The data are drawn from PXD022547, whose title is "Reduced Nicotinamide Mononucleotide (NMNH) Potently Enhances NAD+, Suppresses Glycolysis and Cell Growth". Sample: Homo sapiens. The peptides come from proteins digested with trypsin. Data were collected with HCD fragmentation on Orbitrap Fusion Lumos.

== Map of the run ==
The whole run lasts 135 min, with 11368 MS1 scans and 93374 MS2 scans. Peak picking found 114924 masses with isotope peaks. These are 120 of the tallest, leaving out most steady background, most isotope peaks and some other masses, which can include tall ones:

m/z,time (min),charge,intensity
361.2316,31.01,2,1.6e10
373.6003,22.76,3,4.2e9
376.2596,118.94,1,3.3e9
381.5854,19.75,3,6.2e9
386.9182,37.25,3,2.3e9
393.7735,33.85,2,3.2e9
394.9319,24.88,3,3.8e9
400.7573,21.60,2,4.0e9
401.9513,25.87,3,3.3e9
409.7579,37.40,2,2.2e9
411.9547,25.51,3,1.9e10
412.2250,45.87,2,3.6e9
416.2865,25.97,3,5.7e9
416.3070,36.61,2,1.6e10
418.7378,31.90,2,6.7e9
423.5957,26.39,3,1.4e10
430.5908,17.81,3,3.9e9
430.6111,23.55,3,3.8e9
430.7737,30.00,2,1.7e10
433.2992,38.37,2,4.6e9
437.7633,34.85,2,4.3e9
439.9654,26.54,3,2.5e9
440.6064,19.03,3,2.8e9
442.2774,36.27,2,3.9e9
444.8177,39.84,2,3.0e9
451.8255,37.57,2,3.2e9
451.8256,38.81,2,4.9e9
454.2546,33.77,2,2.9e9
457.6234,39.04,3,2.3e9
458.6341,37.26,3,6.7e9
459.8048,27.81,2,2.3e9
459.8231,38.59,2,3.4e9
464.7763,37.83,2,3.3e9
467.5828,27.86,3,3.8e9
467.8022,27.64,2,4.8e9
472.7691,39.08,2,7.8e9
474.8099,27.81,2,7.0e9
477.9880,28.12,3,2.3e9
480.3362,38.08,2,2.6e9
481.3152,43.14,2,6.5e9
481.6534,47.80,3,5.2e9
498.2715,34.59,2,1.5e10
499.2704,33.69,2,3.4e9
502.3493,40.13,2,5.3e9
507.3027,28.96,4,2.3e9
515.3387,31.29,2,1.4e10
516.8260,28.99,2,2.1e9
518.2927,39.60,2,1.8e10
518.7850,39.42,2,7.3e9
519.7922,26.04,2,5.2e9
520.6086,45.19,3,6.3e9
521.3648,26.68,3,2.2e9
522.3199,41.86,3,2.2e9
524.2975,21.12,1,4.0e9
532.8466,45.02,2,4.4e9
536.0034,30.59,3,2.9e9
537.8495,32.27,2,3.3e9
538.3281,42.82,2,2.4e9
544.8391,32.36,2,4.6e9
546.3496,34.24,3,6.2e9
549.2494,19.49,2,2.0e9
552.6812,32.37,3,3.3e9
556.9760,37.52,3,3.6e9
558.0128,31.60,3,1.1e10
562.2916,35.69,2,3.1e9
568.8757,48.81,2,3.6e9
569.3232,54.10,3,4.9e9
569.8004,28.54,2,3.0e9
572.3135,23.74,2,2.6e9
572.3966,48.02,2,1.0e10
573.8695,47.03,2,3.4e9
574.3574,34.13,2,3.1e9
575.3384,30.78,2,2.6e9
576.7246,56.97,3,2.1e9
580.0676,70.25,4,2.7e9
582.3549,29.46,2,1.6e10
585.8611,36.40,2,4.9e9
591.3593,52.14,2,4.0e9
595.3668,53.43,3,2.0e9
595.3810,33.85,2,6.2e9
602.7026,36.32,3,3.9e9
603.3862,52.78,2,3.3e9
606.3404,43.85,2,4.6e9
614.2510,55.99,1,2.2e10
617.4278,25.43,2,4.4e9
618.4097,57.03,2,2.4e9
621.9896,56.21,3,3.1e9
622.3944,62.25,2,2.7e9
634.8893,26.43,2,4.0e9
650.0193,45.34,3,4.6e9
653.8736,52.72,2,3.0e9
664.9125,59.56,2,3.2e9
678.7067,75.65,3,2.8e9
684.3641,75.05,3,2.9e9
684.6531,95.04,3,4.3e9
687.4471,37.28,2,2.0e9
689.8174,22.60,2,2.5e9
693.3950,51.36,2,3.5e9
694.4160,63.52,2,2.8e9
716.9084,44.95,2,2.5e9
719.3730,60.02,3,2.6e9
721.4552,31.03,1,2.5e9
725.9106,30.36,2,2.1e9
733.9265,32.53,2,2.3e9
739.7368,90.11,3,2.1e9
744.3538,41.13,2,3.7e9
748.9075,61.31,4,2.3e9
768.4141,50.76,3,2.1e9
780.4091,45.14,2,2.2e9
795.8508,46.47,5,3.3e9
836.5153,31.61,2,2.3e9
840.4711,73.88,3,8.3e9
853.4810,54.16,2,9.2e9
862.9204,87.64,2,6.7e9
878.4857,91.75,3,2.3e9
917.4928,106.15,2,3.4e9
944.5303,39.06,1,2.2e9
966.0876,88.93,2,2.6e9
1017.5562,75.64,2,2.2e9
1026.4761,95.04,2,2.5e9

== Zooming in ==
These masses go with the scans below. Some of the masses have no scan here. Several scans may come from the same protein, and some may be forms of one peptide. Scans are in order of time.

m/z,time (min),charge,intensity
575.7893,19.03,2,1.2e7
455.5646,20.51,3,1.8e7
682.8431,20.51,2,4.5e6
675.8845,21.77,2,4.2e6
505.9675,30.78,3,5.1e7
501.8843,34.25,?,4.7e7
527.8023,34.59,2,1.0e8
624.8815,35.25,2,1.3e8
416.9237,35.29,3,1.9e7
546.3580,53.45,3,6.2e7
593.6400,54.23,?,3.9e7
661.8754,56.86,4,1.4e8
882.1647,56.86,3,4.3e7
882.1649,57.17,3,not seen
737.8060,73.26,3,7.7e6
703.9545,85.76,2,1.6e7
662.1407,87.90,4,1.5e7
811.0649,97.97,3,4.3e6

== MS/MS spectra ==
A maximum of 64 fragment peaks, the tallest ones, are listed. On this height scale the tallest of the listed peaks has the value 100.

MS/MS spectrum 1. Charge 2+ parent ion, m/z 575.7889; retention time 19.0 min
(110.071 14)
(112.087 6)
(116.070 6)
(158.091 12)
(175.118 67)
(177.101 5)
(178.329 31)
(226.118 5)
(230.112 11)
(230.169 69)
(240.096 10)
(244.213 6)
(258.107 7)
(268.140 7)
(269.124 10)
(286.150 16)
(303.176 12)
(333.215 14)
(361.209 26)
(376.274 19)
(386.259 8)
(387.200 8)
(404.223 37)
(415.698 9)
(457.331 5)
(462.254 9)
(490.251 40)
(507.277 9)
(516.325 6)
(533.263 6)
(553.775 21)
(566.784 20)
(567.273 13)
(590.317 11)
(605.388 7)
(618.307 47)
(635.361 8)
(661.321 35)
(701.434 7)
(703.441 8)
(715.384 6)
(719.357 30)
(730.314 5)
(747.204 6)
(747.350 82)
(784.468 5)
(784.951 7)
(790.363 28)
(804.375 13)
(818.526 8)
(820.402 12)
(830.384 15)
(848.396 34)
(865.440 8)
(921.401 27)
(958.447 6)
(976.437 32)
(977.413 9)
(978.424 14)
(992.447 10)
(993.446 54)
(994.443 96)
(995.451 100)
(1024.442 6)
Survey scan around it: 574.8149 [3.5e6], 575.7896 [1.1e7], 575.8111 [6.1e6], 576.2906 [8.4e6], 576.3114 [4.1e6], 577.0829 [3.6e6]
Annotated peaks:
m/z 175.12: y1 +R
m/z 303.18: y2 +Q
m/z 404.22: y3 +T
m/z 533.26: y4 +E
m/z 661.32: y5 +Q
m/z 790.36: y6 +E
m/z 361.21: b1 +[+229.1629]-M
m/z 490.25: b2 +E
m/z 618.31: b3 +Q
m/z 747.35: b4 +E
m/z 848.40: b5 +T
m/z 158.09: y1-NH3
m/z 286.15: y2-NH3
m/z 387.20: y3-NH3
m/z 830.38: b5-H2O
m/z 958.45: b6-H2O
m/z 333.22: a1
m/z 462.25: a2
m/z 590.32: a3
m/z 719.36: a4
m/z 820.40: a5
m/z 566.78: parent-H2O(2+)
m/z 567.27: parent-NH3(2+)
m/z 230.11: int. TQ
m/z 240.10: int. EQ-H2O
m/z 258.11: int. EQ
m/z 112.09: imm. R-NH3
m/z 230.17: cleaved tag
Possible sequences:
  [+229.1629]-MEQETQR - 99%
Source protein: A-kinase anchor protein 9 (AKAP9, Q99996)

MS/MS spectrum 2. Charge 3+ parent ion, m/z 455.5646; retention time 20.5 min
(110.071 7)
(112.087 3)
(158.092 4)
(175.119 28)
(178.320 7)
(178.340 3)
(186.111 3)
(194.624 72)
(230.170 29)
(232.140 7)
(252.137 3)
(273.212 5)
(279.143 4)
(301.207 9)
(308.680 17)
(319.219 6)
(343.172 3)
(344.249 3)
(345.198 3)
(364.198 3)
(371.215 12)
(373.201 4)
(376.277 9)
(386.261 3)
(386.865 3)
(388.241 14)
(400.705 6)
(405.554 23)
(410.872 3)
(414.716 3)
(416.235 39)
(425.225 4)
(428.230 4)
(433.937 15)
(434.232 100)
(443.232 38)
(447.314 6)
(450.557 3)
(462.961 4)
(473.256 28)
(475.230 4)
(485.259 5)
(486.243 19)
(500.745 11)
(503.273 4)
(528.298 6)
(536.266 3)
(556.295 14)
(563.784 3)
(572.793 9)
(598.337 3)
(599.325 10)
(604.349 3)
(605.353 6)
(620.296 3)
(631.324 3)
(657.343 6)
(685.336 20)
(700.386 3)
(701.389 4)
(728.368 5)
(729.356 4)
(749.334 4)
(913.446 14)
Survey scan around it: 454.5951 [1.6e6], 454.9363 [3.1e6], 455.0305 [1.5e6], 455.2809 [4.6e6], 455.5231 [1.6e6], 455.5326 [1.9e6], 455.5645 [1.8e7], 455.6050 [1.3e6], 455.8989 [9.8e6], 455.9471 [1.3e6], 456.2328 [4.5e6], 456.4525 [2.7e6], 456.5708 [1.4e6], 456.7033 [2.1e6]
Annotated peaks:
m/z 175.12: y1 +R
m/z 388.24: y3 +GR
m/z 194.62: y3(2+)
m/z 503.27: y4 +D
m/z 252.14: y4(2+)
m/z 308.68: y5(2+) +L
m/z 373.20: y6(2+) +E
m/z 475.23: y8(2+) +GM[+15.9949]
m/z 301.21: b1 +[+229.1629]-A
m/z 416.24: b2 +N[+0.9840]
m/z 473.26: b3 +G
m/z 620.30: b4 +M[+15.9949]
m/z 749.33: b5 +E
m/z 158.09: y1-NH3
m/z 371.22: y3-NH3
m/z 186.11: y3-NH3(2+)
m/z 485.26: y4-H2O
m/z 486.24: y4-NH3
m/z 598.34: y5-H2O
m/z 599.33: y5-NH3
m/z 728.37: y6-NH3
m/z 364.20: y6-H2O(2+)
m/z 443.23: y8-CH4SO(2+)
m/z 556.30: b4-CH4SO
m/z 685.34: b5-CH4SO
m/z 913.45: b7-CH4SO
m/z 273.21: a1
m/z 434.23: parent-CH4SO(3+)
m/z 112.09: imm. R-NH3
m/z 230.17: cleaved tag
Possible sequences:
  [+229.1629]-AN[+0.9840]GM[+15.9949]ELDGRR - 99%
Source protein: Transformer-2 protein homolog alpha (TRA2A, Q13595) (or a close relative)

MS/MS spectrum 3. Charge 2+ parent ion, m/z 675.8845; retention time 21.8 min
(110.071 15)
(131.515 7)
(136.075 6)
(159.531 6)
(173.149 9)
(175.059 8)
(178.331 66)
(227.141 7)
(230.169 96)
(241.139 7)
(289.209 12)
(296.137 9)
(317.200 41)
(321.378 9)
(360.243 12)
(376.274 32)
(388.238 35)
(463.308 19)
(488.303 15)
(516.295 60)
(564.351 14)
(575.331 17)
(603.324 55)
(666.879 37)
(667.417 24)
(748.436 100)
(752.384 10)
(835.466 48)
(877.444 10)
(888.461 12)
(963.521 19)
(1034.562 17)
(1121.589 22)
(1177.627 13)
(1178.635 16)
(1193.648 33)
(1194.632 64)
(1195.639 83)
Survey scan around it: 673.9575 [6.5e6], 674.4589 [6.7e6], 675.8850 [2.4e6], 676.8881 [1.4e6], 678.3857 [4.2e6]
Annotated peaks:
m/z 376.27: y1 +K[+229.1629]
m/z 463.31: y2 +S
m/z 564.35: y3 +T
m/z 748.44: y5 +PS
m/z 835.47: y6 +S
m/z 963.52: y7 +Q
m/z 1034.56: y8 +A
m/z 317.20: b1 +[+229.1629]-S
m/z 388.24: b2 +A
m/z 516.30: b3 +Q
m/z 603.32: b4 +S
m/z 888.46: b7 +PST
m/z 289.21: a1
m/z 360.24: a2
m/z 488.30: a3
m/z 575.33: a4
m/z 666.88: parent-H2O(2+)
m/z 230.17: cleaved tag
Possible sequences:
  [+229.1629]-SAQSPSTSK[+229.1629] - 99%
Source protein: E3 ubiquitin-protein ligase TRIP12 (TRIP12, Q14669)

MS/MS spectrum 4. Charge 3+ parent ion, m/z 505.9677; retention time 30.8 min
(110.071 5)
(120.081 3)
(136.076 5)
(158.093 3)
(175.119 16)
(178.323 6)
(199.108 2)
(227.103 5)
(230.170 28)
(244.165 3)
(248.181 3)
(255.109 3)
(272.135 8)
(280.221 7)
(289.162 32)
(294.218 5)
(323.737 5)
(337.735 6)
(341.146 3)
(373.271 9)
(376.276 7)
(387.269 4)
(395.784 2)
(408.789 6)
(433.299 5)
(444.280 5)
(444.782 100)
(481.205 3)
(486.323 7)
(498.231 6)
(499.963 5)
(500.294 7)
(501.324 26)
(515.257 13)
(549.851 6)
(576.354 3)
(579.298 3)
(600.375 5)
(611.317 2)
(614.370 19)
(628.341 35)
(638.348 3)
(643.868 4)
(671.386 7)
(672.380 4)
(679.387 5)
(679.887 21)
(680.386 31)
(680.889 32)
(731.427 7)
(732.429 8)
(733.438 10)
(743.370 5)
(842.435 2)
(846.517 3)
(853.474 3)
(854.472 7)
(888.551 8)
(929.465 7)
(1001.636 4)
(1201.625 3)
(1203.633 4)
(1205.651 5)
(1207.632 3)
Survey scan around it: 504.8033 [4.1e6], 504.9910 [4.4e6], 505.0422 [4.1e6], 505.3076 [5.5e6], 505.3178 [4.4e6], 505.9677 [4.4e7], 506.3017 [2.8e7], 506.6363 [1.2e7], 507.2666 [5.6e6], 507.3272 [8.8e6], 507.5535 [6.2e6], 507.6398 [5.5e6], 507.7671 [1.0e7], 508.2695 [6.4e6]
Annotated peaks:
m/z 175.12: y1 +R
m/z 289.16: y2 +N
m/z 515.26: y4 +PE
m/z 628.34: y5 +I
m/z 743.37: y6 +D
m/z 842.44: y7 +V
m/z 929.47: y8 +S
m/z 294.22: b1(2+) +[+229.1629]-K[+229.1629]
m/z 337.74: b2(2+) +S
m/z 387.27: b3(2+) +V
m/z 888.55: b4 +D
m/z 444.78: b4(2+)
m/z 1001.64: b5 +I
m/z 501.32: b5(2+)
m/z 549.85: b6(2+) +P
m/z 614.37: b7(2+) +E
m/z 671.39: b8(2+) +N
m/z 158.09: y1-NH3
m/z 272.14: y2-NH3
m/z 498.23: y4-NH3
m/z 611.32: y5-NH3
m/z 499.96: parent-H2O(3+)
m/z 500.29: parent-NH3(3+)
m/z 199.11: int. PE-CO
m/z 227.10: int. PE
m/z 341.15: int. PEN
m/z 230.17: cleaved tag
Possible sequences:
  [+229.1629]-K[+229.1629]SVDIPENR - 99%
Source protein: Isoamyl acetate-hydrolyzing esterase 1 homolog (IAH1, Q2TAA2)

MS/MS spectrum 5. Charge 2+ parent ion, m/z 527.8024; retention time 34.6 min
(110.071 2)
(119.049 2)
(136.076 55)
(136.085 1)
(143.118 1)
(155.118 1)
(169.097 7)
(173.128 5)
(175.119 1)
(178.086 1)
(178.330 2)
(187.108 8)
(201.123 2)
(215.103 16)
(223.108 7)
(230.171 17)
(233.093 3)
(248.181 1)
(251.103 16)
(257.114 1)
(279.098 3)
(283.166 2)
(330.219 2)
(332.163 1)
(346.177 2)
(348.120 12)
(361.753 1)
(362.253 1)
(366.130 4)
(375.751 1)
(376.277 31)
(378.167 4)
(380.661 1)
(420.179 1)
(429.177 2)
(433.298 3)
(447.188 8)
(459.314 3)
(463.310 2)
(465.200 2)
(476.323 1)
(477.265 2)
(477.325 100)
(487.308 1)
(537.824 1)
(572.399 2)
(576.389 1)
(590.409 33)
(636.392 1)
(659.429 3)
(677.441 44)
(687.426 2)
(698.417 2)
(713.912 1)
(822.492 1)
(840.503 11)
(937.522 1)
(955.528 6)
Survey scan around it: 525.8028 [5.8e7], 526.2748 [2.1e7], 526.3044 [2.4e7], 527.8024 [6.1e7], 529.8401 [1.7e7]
Annotated peaks:
m/z 376.28: y1 +K[+229.1629]
m/z 477.33: y2 +T
m/z 590.41: y3 +I
m/z 677.44: y4 +S
m/z 840.50: y5 +Y
m/z 955.53: y6 +D
m/z 215.10: b2 +VD
m/z 378.17: b3 +Y
m/z 465.20: b4 +S
m/z 459.31: y2-H2O
m/z 572.40: y3-H2O
m/z 659.43: y4-H2O
m/z 330.22: y4-H2O(2+)
m/z 822.49: y5-H2O
m/z 937.52: y6-H2O
m/z 447.19: b4-H2O
m/z 187.11: a2
m/z 173.13: int. SI-CO
m/z 201.12: int. SI
m/z 223.11: int. YS-CO
m/z 233.09: int. YS-H2O
m/z 251.10: int. YS
m/z 279.10: int. DY
m/z 348.12: int. DYS-H2O
m/z 366.13: int. DYS
m/z 136.08: imm. Y
m/z 230.17: cleaved tag
Possible sequences:
  VDYSITK[+229.1629] - 99%
Source protein: Transformer-2 protein homolog alpha (TRA2A, Q13595)

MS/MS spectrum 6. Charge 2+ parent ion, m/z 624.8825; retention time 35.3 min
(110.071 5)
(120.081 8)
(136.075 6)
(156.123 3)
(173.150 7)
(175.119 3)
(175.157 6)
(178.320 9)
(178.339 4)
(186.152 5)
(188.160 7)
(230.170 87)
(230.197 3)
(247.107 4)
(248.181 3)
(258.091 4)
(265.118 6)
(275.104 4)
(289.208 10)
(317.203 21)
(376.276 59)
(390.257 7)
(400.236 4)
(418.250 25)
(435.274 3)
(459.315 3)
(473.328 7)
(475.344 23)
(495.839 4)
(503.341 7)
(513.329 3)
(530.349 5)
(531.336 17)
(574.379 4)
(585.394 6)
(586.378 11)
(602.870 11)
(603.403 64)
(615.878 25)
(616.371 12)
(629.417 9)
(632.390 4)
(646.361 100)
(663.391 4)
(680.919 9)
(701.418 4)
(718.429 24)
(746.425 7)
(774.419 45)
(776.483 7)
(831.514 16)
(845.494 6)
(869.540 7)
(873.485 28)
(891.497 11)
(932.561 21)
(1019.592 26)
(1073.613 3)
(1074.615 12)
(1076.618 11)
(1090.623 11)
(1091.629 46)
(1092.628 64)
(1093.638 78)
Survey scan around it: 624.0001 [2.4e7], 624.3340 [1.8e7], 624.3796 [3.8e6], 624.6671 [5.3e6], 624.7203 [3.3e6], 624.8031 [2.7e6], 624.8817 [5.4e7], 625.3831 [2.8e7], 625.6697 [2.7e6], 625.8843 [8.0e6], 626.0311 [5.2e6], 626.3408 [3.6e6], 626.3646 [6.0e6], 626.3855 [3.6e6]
Annotated peaks:
m/z 376.28: y1 +K[+229.1629]
m/z 475.34: y2 +V
m/z 603.40: y3 +Q
m/z 718.43: y4 +D
m/z 831.51: y5 +L
m/z 932.56: y6 +T
m/z 317.20: b1 +[+229.1629]-S
m/z 418.25: b2 +T
m/z 531.34: b3 +L
m/z 646.36: b4 +D
m/z 774.42: b5 +Q
m/z 873.49: b6 +V
m/z 585.39: y3-H2O
m/z 586.38: y3-NH3
m/z 400.24: b2-H2O
m/z 513.33: b3-H2O
m/z 289.21: a1
m/z 390.26: a2
m/z 503.34: a3
m/z 746.43: a5
m/z 845.49: a6
m/z 615.88: parent-H2O(2+)
m/z 616.37: parent-NH3(2+)
m/z 230.17: cleaved tag
Possible sequences:
  [+229.1629]-STLDQVK[+229.1629] - 99%
Source protein: Zinc finger matrin-type protein 2 (ZMAT2, Q96NC0)

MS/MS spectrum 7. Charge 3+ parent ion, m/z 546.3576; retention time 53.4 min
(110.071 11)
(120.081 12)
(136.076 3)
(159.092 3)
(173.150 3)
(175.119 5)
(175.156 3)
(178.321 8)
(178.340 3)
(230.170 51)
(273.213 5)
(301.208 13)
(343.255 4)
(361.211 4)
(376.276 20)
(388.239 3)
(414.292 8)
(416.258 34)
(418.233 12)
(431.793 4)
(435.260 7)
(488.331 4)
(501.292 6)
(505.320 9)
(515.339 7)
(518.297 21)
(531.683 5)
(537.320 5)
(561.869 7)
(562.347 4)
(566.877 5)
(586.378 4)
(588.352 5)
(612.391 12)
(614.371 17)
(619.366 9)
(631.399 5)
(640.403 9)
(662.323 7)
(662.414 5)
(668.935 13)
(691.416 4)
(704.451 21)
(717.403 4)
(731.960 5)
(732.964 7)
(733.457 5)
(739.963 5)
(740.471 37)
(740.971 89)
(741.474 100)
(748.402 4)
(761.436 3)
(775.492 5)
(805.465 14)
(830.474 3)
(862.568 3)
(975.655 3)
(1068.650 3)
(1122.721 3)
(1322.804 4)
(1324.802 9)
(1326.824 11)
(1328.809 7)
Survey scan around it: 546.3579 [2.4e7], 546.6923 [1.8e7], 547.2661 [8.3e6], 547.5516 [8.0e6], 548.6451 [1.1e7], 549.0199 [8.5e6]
Annotated peaks:
m/z 376.28: y1 +K[+229.1629]
m/z 505.32: y2 +E
m/z 862.57: y3 +K[+229.1629]
m/z 431.79: y3(2+)
m/z 975.66: y4 +I
m/z 488.33: y4(2+)
m/z 1122.72: y5 +F
m/z 561.87: y5(2+)
m/z 612.39: y6(2+) +T
m/z 668.94: y7(2+) +L
m/z 301.21: b1 +[+229.1629]-A
m/z 414.29: b2 +L
m/z 515.34: b3 +T
m/z 662.41: b4 +F
m/z 775.49: b5 +I
m/z 566.88: b6(2+) +K[+229.1629]
m/z 631.40: b7(2+) +E
m/z 273.21: a1
m/z 120.08: imm. F
m/z 230.17: cleaved tag
Possible sequences:
  [+229.1629]-ALTFIK[+229.1629]EK[+229.1629] - 99%
Source protein: Collagen alpha-1(XII) chain (COL12A1, Q99715)

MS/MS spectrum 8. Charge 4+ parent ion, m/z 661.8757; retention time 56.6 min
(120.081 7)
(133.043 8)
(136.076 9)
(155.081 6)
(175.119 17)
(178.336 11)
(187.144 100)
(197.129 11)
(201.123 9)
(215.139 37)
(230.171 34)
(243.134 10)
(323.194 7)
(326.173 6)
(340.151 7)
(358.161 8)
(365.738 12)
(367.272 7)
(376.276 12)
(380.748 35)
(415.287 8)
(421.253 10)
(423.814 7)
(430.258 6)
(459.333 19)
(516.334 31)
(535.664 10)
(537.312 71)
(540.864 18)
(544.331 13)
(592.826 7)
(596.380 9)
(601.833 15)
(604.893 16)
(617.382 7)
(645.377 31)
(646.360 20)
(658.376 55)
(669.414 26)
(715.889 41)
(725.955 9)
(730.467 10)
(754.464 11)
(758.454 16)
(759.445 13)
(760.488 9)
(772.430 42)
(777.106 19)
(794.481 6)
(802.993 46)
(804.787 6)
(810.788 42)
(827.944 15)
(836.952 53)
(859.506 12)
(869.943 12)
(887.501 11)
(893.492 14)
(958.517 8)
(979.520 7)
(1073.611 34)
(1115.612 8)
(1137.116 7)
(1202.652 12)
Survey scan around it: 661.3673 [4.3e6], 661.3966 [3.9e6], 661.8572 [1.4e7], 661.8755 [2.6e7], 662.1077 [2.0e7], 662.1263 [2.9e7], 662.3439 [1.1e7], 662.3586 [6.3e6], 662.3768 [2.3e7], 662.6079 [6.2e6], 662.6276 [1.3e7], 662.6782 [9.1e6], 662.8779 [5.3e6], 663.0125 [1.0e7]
Annotated peaks:
m/z 175.12: y1 +R
m/z 760.49: y4 +K[+229.1629]VE
m/z 380.75: y4(2+)
m/z 1073.61: y7 +PTD
m/z 537.31: y7(2+)
m/z 1202.65: y8 +E
m/z 601.83: y8(2+)
m/z 658.38: y9(2+) +I
m/z 715.89: y10(2+) +D
m/z 772.43: y11(2+) +I
m/z 836.95: y12(2+) +E
m/z 893.49: y13(2+) +I
m/z 777.11: y16(3+) +GK[+229.1629]E
m/z 810.79: y17(3+) +T
m/z 215.14: b2 +TL
m/z 730.47: b5 +TGK[+229.1629]
m/z 365.74: b5(2+)
m/z 859.51: b6 +E
m/z 430.26: b6(2+)
m/z 592.83: y8-H2O(2+)
m/z 827.94: y12-H2O(2+)
m/z 197.13: b2-H2O
m/z 421.25: b6-H2O(2+)
m/z 187.14: a2
m/z 243.13: int. EI
m/z 340.15: int. EID-H2O
m/z 358.16: int. EID
m/z 415.29: int. GK[+229.1629]
m/z 516.33: int. TGK[+229.1629]
m/z 544.33: int. GK[+229.1629]E
m/z 645.38: int. TGK[+229.1629]E
m/z 230.17: cleaved tag
Possible sequences:
  TLTGK[+229.1629]EIEIDIEPTDK[+229.1629]VER - 99%
Source protein: Ubiquitin-like protein NEDD8 (NEDD8, Q15843)

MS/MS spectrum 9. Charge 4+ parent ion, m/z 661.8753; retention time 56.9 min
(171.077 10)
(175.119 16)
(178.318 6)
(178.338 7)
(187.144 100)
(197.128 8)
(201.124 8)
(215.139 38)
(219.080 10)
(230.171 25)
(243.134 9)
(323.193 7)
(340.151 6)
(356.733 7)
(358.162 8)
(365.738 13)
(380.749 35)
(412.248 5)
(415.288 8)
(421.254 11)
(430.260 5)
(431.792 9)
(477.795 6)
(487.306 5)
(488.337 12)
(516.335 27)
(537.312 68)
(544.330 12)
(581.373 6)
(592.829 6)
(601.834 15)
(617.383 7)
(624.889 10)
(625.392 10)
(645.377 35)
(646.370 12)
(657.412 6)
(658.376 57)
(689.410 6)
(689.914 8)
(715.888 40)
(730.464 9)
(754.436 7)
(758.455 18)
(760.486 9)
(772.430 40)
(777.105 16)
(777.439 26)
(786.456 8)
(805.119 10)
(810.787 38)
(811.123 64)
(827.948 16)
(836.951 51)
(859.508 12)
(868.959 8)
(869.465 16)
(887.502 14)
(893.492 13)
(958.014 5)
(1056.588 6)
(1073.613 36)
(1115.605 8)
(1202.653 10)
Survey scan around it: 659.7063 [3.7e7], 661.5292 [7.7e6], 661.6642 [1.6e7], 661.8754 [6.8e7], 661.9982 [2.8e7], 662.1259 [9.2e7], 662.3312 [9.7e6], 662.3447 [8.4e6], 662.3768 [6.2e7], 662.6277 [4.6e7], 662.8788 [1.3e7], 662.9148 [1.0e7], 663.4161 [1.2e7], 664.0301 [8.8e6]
The same precursor as scan 8 and at about the same time. Recurring here: scan 8's y8(2+), y9(2+), y10(2+), y11(2+), y12(2+), y13(2+), y16(3+) and y17(3+).
Annotated peaks:
m/z 175.12: y1 +R
m/z 760.49: y4 +K[+229.1629]VE
m/z 380.75: y4(2+)
m/z 1073.61: y7 +PTD
m/z 537.31: y7(2+)
m/z 1202.65: y8 +E
m/z 601.83: y8(2+)
m/z 658.38: y9(2+) +I
m/z 715.89: y10(2+) +D
m/z 772.43: y11(2+) +I
m/z 836.95: y12(2+) +E
m/z 893.49: y13(2+) +I
m/z 958.01: y14(2+) +E
m/z 777.11: y16(3+) +GK[+229.1629]
m/z 810.79: y17(3+) +T
m/z 215.14: b2 +TL
m/z 730.46: b5 +TGK[+229.1629]
m/z 365.74: b5(2+)
m/z 859.51: b6 +E
m/z 430.26: b6(2+)
m/z 1056.59: y7-NH3
m/z 592.83: y8-H2O(2+)
m/z 827.95: y12-H2O(2+)
m/z 197.13: b2-H2O
m/z 356.73: b5-H2O(2+)
m/z 421.25: b6-H2O(2+)
m/z 477.80: b7-H2O(2+)
m/z 777.44: b12-H2O(2+)
m/z 187.14: a2
m/z 243.13: int. EI
m/z 340.15: int. EID-H2O
m/z 358.16: int. EID
m/z 415.29: int. GK[+229.1629]
m/z 487.31: int. K[+229.1629]E
m/z 516.34: int. TGK[+229.1629]
m/z 544.33: int. GK[+229.1629]E
m/z 645.38: int. TGK[+229.1629]E
m/z 657.41: int. GK[+229.1629]EI
m/z 230.17: cleaved tag
m/z 811.12: y17(3+) 13C
Possible sequences:
  TLTGK[+229.1629]EIEIDIEPTDK[+229.1629]VER - 99%
Source protein: Ubiquitin-like protein NEDD8 (NEDD8, Q15843)

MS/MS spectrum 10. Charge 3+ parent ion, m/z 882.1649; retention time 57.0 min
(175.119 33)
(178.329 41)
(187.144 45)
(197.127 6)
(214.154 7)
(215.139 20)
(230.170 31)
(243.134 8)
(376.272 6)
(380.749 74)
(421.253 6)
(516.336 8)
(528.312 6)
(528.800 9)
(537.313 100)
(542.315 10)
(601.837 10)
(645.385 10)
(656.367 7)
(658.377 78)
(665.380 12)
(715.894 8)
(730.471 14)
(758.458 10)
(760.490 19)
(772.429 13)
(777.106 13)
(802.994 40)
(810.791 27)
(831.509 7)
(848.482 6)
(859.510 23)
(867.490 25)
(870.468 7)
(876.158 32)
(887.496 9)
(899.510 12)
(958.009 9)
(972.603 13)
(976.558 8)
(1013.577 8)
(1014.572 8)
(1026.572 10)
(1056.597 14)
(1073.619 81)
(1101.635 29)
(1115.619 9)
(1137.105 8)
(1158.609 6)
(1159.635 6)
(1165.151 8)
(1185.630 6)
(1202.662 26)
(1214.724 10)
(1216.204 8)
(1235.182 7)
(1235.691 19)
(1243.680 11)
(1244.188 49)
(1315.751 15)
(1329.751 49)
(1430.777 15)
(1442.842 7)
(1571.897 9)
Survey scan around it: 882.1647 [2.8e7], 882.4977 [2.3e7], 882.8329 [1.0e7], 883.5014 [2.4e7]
Same neutral mass as scan 9, at another charge and at about the same time. The peaks in common include that scan's y8, y8(2+), y9(2+), y10(2+), y11(2+), y14(2+), y16(3+) and y17(3+).
Annotated peaks:
m/z 175.12: y1 +R
m/z 760.49: y4 +K[+229.1629]VE
m/z 380.75: y4(2+)
m/z 976.56: y6 +TD
m/z 1073.62: y7 +P
m/z 537.31: y7(2+)
m/z 1202.66: y8 +E
m/z 601.84: y8(2+)
m/z 1315.75: y9 +I
m/z 658.38: y9(2+)
m/z 1430.78: y10 +D
m/z 715.89: y10(2+)
m/z 772.43: y11(2+) +I
m/z 958.01: y14(2+) +EIE
m/z 1165.15: y16(2+) +GK[+229.1629]
m/z 777.11: y16(3+)
m/z 810.79: y17(3+) +T
m/z 848.48: y18(3+) +L
m/z 215.14: b2 +TL
m/z 730.47: b5 +TGK[+229.1629]
m/z 859.51: b6 +E
m/z 972.60: b7 +I
m/z 1101.64: b8 +E
m/z 1214.72: b9 +I
m/z 1329.75: b10 +D
m/z 665.38: b10(2+)
m/z 1442.84: b11 +I
m/z 1571.90: b12 +E
m/z 1235.69: b18(2+)
m/z 1056.60: y7-NH3
m/z 528.31: y7-H2O(2+)
m/z 528.80: y7-NH3(2+)
m/z 1185.63: y8-NH3
m/z 197.13: b2-H2O
m/z 421.25: b6-H2O(2+)
m/z 542.32: b8-H2O(2+)
m/z 656.37: b10-H2O(2+)
m/z 187.14: a2
m/z 876.16: parent-H2O(3+)
m/z 243.13: int. EI
m/z 516.34: int. TGK[+229.1629]
m/z 899.51: int. PTDK[+229.1629]VE
m/z 230.17: cleaved tag
Possible sequences:
  TLTGK[+229.1629]EIEIDIEPTDK[+229.1629]VER - 99%
Source protein: Ubiquitin-like protein NEDD8 (NEDD8, Q15843)

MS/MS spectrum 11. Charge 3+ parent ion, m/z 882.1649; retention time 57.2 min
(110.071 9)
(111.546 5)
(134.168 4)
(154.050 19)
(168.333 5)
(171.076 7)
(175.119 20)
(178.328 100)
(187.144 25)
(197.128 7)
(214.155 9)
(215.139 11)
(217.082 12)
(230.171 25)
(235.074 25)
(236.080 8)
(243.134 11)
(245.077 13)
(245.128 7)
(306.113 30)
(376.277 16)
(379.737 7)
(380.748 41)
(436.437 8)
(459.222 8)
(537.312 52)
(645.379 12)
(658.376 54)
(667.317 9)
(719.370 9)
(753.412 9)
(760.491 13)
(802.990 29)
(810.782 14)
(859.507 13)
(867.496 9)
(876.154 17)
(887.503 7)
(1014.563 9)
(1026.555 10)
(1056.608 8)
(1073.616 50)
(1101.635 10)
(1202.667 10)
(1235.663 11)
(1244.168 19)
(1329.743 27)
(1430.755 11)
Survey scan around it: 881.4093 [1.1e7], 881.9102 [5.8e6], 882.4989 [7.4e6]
Same precursor as scan 10 and at about the same time. The peaks in common include that scan's y1, y4, y4(2+), y7, y7(2+), y8, y9(2+) and y10.
Annotated peaks:
m/z 175.12: y1 +R
m/z 760.49: y4 +K[+229.1629]VE
m/z 380.75: y4(2+)
m/z 1073.62: y7 +PTD
m/z 537.31: y7(2+)
m/z 1202.67: y8 +E
m/z 658.38: y9(2+) +I
m/z 1430.76: y10 +D
m/z 215.14: b2 +TL
m/z 859.51: b6
m/z 1101.64: b8 +IE
m/z 1329.74: b10 +ID
m/z 197.13: b2-H2O
m/z 187.14: a2
m/z 876.15: parent-H2O(3+)
m/z 217.08: int. TD
m/z 243.13: int. EI
m/z 645.38: int. TGK[+229.1629]E
m/z 230.17: cleaved tag
Possible sequences:
  TLTGK[+229.1629]EIEIDIEPTDK[+229.1629]VER - 99%
Source protein: Ubiquitin-like protein NEDD8 (NEDD8, Q15843)

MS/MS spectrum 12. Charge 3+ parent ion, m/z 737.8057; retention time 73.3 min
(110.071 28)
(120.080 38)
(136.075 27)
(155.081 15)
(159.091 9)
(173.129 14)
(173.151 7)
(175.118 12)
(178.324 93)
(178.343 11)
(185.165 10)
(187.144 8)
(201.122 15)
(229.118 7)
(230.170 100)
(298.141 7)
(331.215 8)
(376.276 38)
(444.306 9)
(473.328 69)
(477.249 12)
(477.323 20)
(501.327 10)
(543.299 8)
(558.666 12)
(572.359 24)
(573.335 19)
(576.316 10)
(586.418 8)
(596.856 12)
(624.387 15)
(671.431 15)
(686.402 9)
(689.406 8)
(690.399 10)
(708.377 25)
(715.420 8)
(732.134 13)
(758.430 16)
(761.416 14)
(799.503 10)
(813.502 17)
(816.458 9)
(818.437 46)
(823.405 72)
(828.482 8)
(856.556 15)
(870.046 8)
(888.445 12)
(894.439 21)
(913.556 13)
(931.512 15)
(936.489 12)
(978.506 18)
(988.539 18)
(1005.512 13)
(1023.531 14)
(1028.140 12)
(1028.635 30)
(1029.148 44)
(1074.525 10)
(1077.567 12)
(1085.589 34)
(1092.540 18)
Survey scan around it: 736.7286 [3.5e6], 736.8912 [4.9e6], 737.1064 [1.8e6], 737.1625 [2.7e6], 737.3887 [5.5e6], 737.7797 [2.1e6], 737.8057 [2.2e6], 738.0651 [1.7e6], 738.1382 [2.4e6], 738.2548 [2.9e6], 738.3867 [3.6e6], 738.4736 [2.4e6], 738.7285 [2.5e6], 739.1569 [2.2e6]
Annotated peaks:
m/z 376.28: y1 +K[+229.1629]
m/z 473.33: y2 +P
m/z 586.42: y3 +L
m/z 331.22: b1 +[+229.1629]-T
m/z 501.33: b3 +GL
m/z 572.36: b4 +A
m/z 671.43: b5 +V
m/z 913.56: b7 +LE
m/z 813.50: b11(2+)
m/z 870.05: b12(2+) +L
m/z 732.13: parent-NH3(3+)
m/z 230.17: cleaved tag
Possible sequences:
  [+229.1629]-TGLAVLELQNK[+229.1629]LPK[+229.1629] - 99%
Source protein: Protein strawberry notch homolog 1 (SBNO1, A3KN83)

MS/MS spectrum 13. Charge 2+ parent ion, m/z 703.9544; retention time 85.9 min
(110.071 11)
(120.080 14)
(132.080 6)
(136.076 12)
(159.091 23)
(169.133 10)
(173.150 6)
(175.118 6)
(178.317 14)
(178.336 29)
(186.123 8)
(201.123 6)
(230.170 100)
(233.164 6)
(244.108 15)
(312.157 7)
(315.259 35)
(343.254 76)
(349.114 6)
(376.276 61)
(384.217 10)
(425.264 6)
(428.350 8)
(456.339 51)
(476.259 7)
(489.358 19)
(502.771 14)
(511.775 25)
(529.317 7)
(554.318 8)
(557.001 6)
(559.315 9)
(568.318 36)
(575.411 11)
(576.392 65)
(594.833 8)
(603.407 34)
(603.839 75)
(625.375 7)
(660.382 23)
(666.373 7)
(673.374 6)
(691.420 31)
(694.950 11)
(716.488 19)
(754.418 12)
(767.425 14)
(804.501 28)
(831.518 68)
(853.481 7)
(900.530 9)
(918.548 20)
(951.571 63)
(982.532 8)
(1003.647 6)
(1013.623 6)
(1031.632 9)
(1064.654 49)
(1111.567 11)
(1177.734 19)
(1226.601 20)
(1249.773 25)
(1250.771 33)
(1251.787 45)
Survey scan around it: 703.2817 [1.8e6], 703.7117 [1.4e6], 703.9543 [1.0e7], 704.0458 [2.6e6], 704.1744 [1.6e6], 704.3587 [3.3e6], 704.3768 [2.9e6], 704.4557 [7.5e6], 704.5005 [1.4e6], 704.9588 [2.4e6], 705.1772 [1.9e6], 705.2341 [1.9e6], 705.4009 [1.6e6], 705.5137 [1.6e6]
Annotated peaks:
m/z 376.28: y1 +K[+229.1629]
m/z 489.36: y2 +I
m/z 576.39: y3 +S
m/z 691.42: y4 +D
m/z 804.50: y5 +L
m/z 951.57: y6 +F
m/z 1064.65: y7 +I
m/z 343.25: b1 +[+229.1629]-L
m/z 456.34: b2 +I
m/z 603.41: b3 +F
m/z 716.49: b4 +L
m/z 831.52: b5 +D
m/z 918.55: b6 +S
m/z 1031.63: b7 +I
m/z 1013.62: b7-H2O
m/z 315.26: a1
m/z 575.41: a3
m/z 694.95: parent-H2O(2+)
m/z 201.12: int. SI
m/z 120.08: imm. F
m/z 230.17: cleaved tag
Possible sequences:
  [+229.1629]-LIFLDSIK[+229.1629] - 99%
Source protein: A-kinase anchor protein 9 (AKAP9, Q99996)

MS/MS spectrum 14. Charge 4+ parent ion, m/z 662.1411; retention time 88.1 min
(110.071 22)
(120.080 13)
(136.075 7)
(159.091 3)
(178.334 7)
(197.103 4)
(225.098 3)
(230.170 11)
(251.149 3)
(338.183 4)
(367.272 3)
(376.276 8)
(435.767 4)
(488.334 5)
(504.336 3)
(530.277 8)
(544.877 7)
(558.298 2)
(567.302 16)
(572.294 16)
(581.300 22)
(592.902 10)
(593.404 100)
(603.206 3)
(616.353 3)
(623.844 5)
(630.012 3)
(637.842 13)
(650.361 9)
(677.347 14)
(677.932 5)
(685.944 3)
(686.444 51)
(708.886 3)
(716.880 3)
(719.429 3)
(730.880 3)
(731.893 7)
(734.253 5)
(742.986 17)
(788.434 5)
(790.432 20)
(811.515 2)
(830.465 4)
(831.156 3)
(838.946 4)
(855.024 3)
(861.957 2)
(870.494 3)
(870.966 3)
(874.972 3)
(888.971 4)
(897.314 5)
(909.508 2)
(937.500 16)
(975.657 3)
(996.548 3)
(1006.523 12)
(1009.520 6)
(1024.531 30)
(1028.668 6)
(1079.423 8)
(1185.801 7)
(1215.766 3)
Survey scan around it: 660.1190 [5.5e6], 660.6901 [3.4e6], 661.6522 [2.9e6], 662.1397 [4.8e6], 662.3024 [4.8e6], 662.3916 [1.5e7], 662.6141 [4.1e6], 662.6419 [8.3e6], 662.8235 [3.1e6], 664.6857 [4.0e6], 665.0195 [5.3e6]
Annotated peaks:
m/z 376.28: y1 +K[+229.1629]
m/z 367.27: y2(2+) +K[+229.1629]
m/z 975.66: y4 +IE
m/z 488.33: y4(2+)
m/z 544.88: y5(2+) +L
m/z 1185.80: y6 +P
m/z 593.40: y6(2+)
m/z 686.44: y7(2+) +W
m/z 742.99: y8(2+) +L
m/z 811.52: y9(2+) +H
m/z 855.02: y10(2+) +S
m/z 530.28: b3 +[+229.1629]-GNE
m/z 677.35: b4 +F
m/z 790.43: b5 +L
m/z 937.50: b6 +F
m/z 1024.53: b7 +S
m/z 581.30: b8(2+) +H
m/z 637.84: b9(2+) +L
m/z 730.88: b10(2+) +W
m/z 677.93: y7-NH3(2+)
m/z 1006.52: b7-H2O
m/z 572.29: b8-H2O(2+)
m/z 909.51: a6
m/z 197.10: int. SH-CO
m/z 225.10: int. SH
m/z 251.15: int. HL
m/z 338.18: int. SHL
m/z 110.07: imm. H
m/z 120.08: imm. F
m/z 159.09: imm. W
m/z 230.17: cleaved tag
Possible sequences:
  [+229.1629]-GNEFLFSHLWPLIEK[+229.1629]K[+229.1629] - 99%
Source protein: Isoamyl acetate-hydrolyzing esterase 1 homolog (IAH1, Q2TAA2)

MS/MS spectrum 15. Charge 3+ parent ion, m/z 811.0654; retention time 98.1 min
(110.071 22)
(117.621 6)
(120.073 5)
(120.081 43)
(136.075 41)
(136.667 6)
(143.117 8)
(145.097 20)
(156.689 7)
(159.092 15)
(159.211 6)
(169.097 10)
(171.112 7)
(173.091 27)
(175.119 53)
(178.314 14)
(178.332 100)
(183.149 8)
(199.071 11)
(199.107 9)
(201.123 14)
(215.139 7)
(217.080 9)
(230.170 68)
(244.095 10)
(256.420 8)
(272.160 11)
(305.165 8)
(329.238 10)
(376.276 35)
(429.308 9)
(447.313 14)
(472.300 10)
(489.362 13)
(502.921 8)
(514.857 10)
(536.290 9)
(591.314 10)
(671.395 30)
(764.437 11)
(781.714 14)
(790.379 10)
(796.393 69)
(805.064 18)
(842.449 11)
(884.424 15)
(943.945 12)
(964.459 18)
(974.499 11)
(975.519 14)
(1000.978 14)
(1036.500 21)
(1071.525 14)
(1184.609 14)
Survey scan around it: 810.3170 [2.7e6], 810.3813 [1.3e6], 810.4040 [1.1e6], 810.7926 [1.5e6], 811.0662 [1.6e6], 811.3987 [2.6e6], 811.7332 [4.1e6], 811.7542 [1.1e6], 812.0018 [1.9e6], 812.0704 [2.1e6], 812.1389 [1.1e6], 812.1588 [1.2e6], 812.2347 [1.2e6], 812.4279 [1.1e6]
Annotated peaks: no ion series assigned
Possible sequences: not identified

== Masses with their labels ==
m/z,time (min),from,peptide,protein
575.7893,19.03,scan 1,[+229.1629]-MEQETQR,AKAP9
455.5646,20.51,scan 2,[+229.1629]-AN[+0.9840]GM[+15.9949]ELDGRR,TRA2A (or a close relative)
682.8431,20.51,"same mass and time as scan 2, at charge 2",[+229.1629]-AN[+0.9840]GM[+15.9949]ELDGRR,TRA2A (or a close relative)
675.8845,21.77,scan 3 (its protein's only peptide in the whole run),[+229.1629]-SAQSPSTSK[+229.1629],TRIP12 (rests on one peptide)
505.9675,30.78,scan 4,[+229.1629]-K[+229.1629]SVDIPENR,IAH1
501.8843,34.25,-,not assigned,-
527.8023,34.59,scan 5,VDYSITK[+229.1629],TRA2A
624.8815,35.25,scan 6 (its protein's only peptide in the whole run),[+229.1629]-STLDQVK[+229.1629],ZMAT2 (rests on one peptide)
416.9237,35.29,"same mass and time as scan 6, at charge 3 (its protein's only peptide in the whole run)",[+229.1629]-STLDQVK[+229.1629],ZMAT2 (rests on one peptide)
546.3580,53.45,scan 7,[+229.1629]-ALTFIK[+229.1629]EK[+229.1629],COL12A1
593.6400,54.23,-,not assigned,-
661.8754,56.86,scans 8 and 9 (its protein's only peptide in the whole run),TLTGK[+229.1629]EIEIDIEPTDK[+229.1629]VER,NEDD8 (rests on one peptide)
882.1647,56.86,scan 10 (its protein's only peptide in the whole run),TLTGK[+229.1629]EIEIDIEPTDK[+229.1629]VER,NEDD8 (rests on one peptide)
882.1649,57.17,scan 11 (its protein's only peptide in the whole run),TLTGK[+229.1629]EIEIDIEPTDK[+229.1629]VER,NEDD8 (rests on one peptide)
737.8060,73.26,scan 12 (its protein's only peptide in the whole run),[+229.1629]-TGLAVLELQNK[+229.1629]LPK[+229.1629],SBNO1 (rests on one peptide)
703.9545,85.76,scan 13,[+229.1629]-LIFLDSIK[+229.1629],AKAP9
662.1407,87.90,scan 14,[+229.1629]-GNEFLFSHLWPLIEK[+229.1629]K[+229.1629],IAH1
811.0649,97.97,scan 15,not assigned,-

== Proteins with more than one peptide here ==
- Scans 1 and 13: 2 peptides of A-kinase anchor protein 9 (AKAP9, Q99996). These scans cover residues 422-428 and 803-810 of its 3907 residues.
- Scans 2 and 5: 2 peptides of Transformer-2 protein homolog alpha (TRA2A, Q13595). These scans cover residues 180-189 and 192-198 of its 282 residues. 1 of the peptides could also come from a close relative.
- Scans 4 and 14: 2 peptides of Isoamyl acetate-hydrolyzing esterase 1 homolog (IAH1, Q2TAA2). These scans cover residues 119-127 and 204-219 of its 248 residues.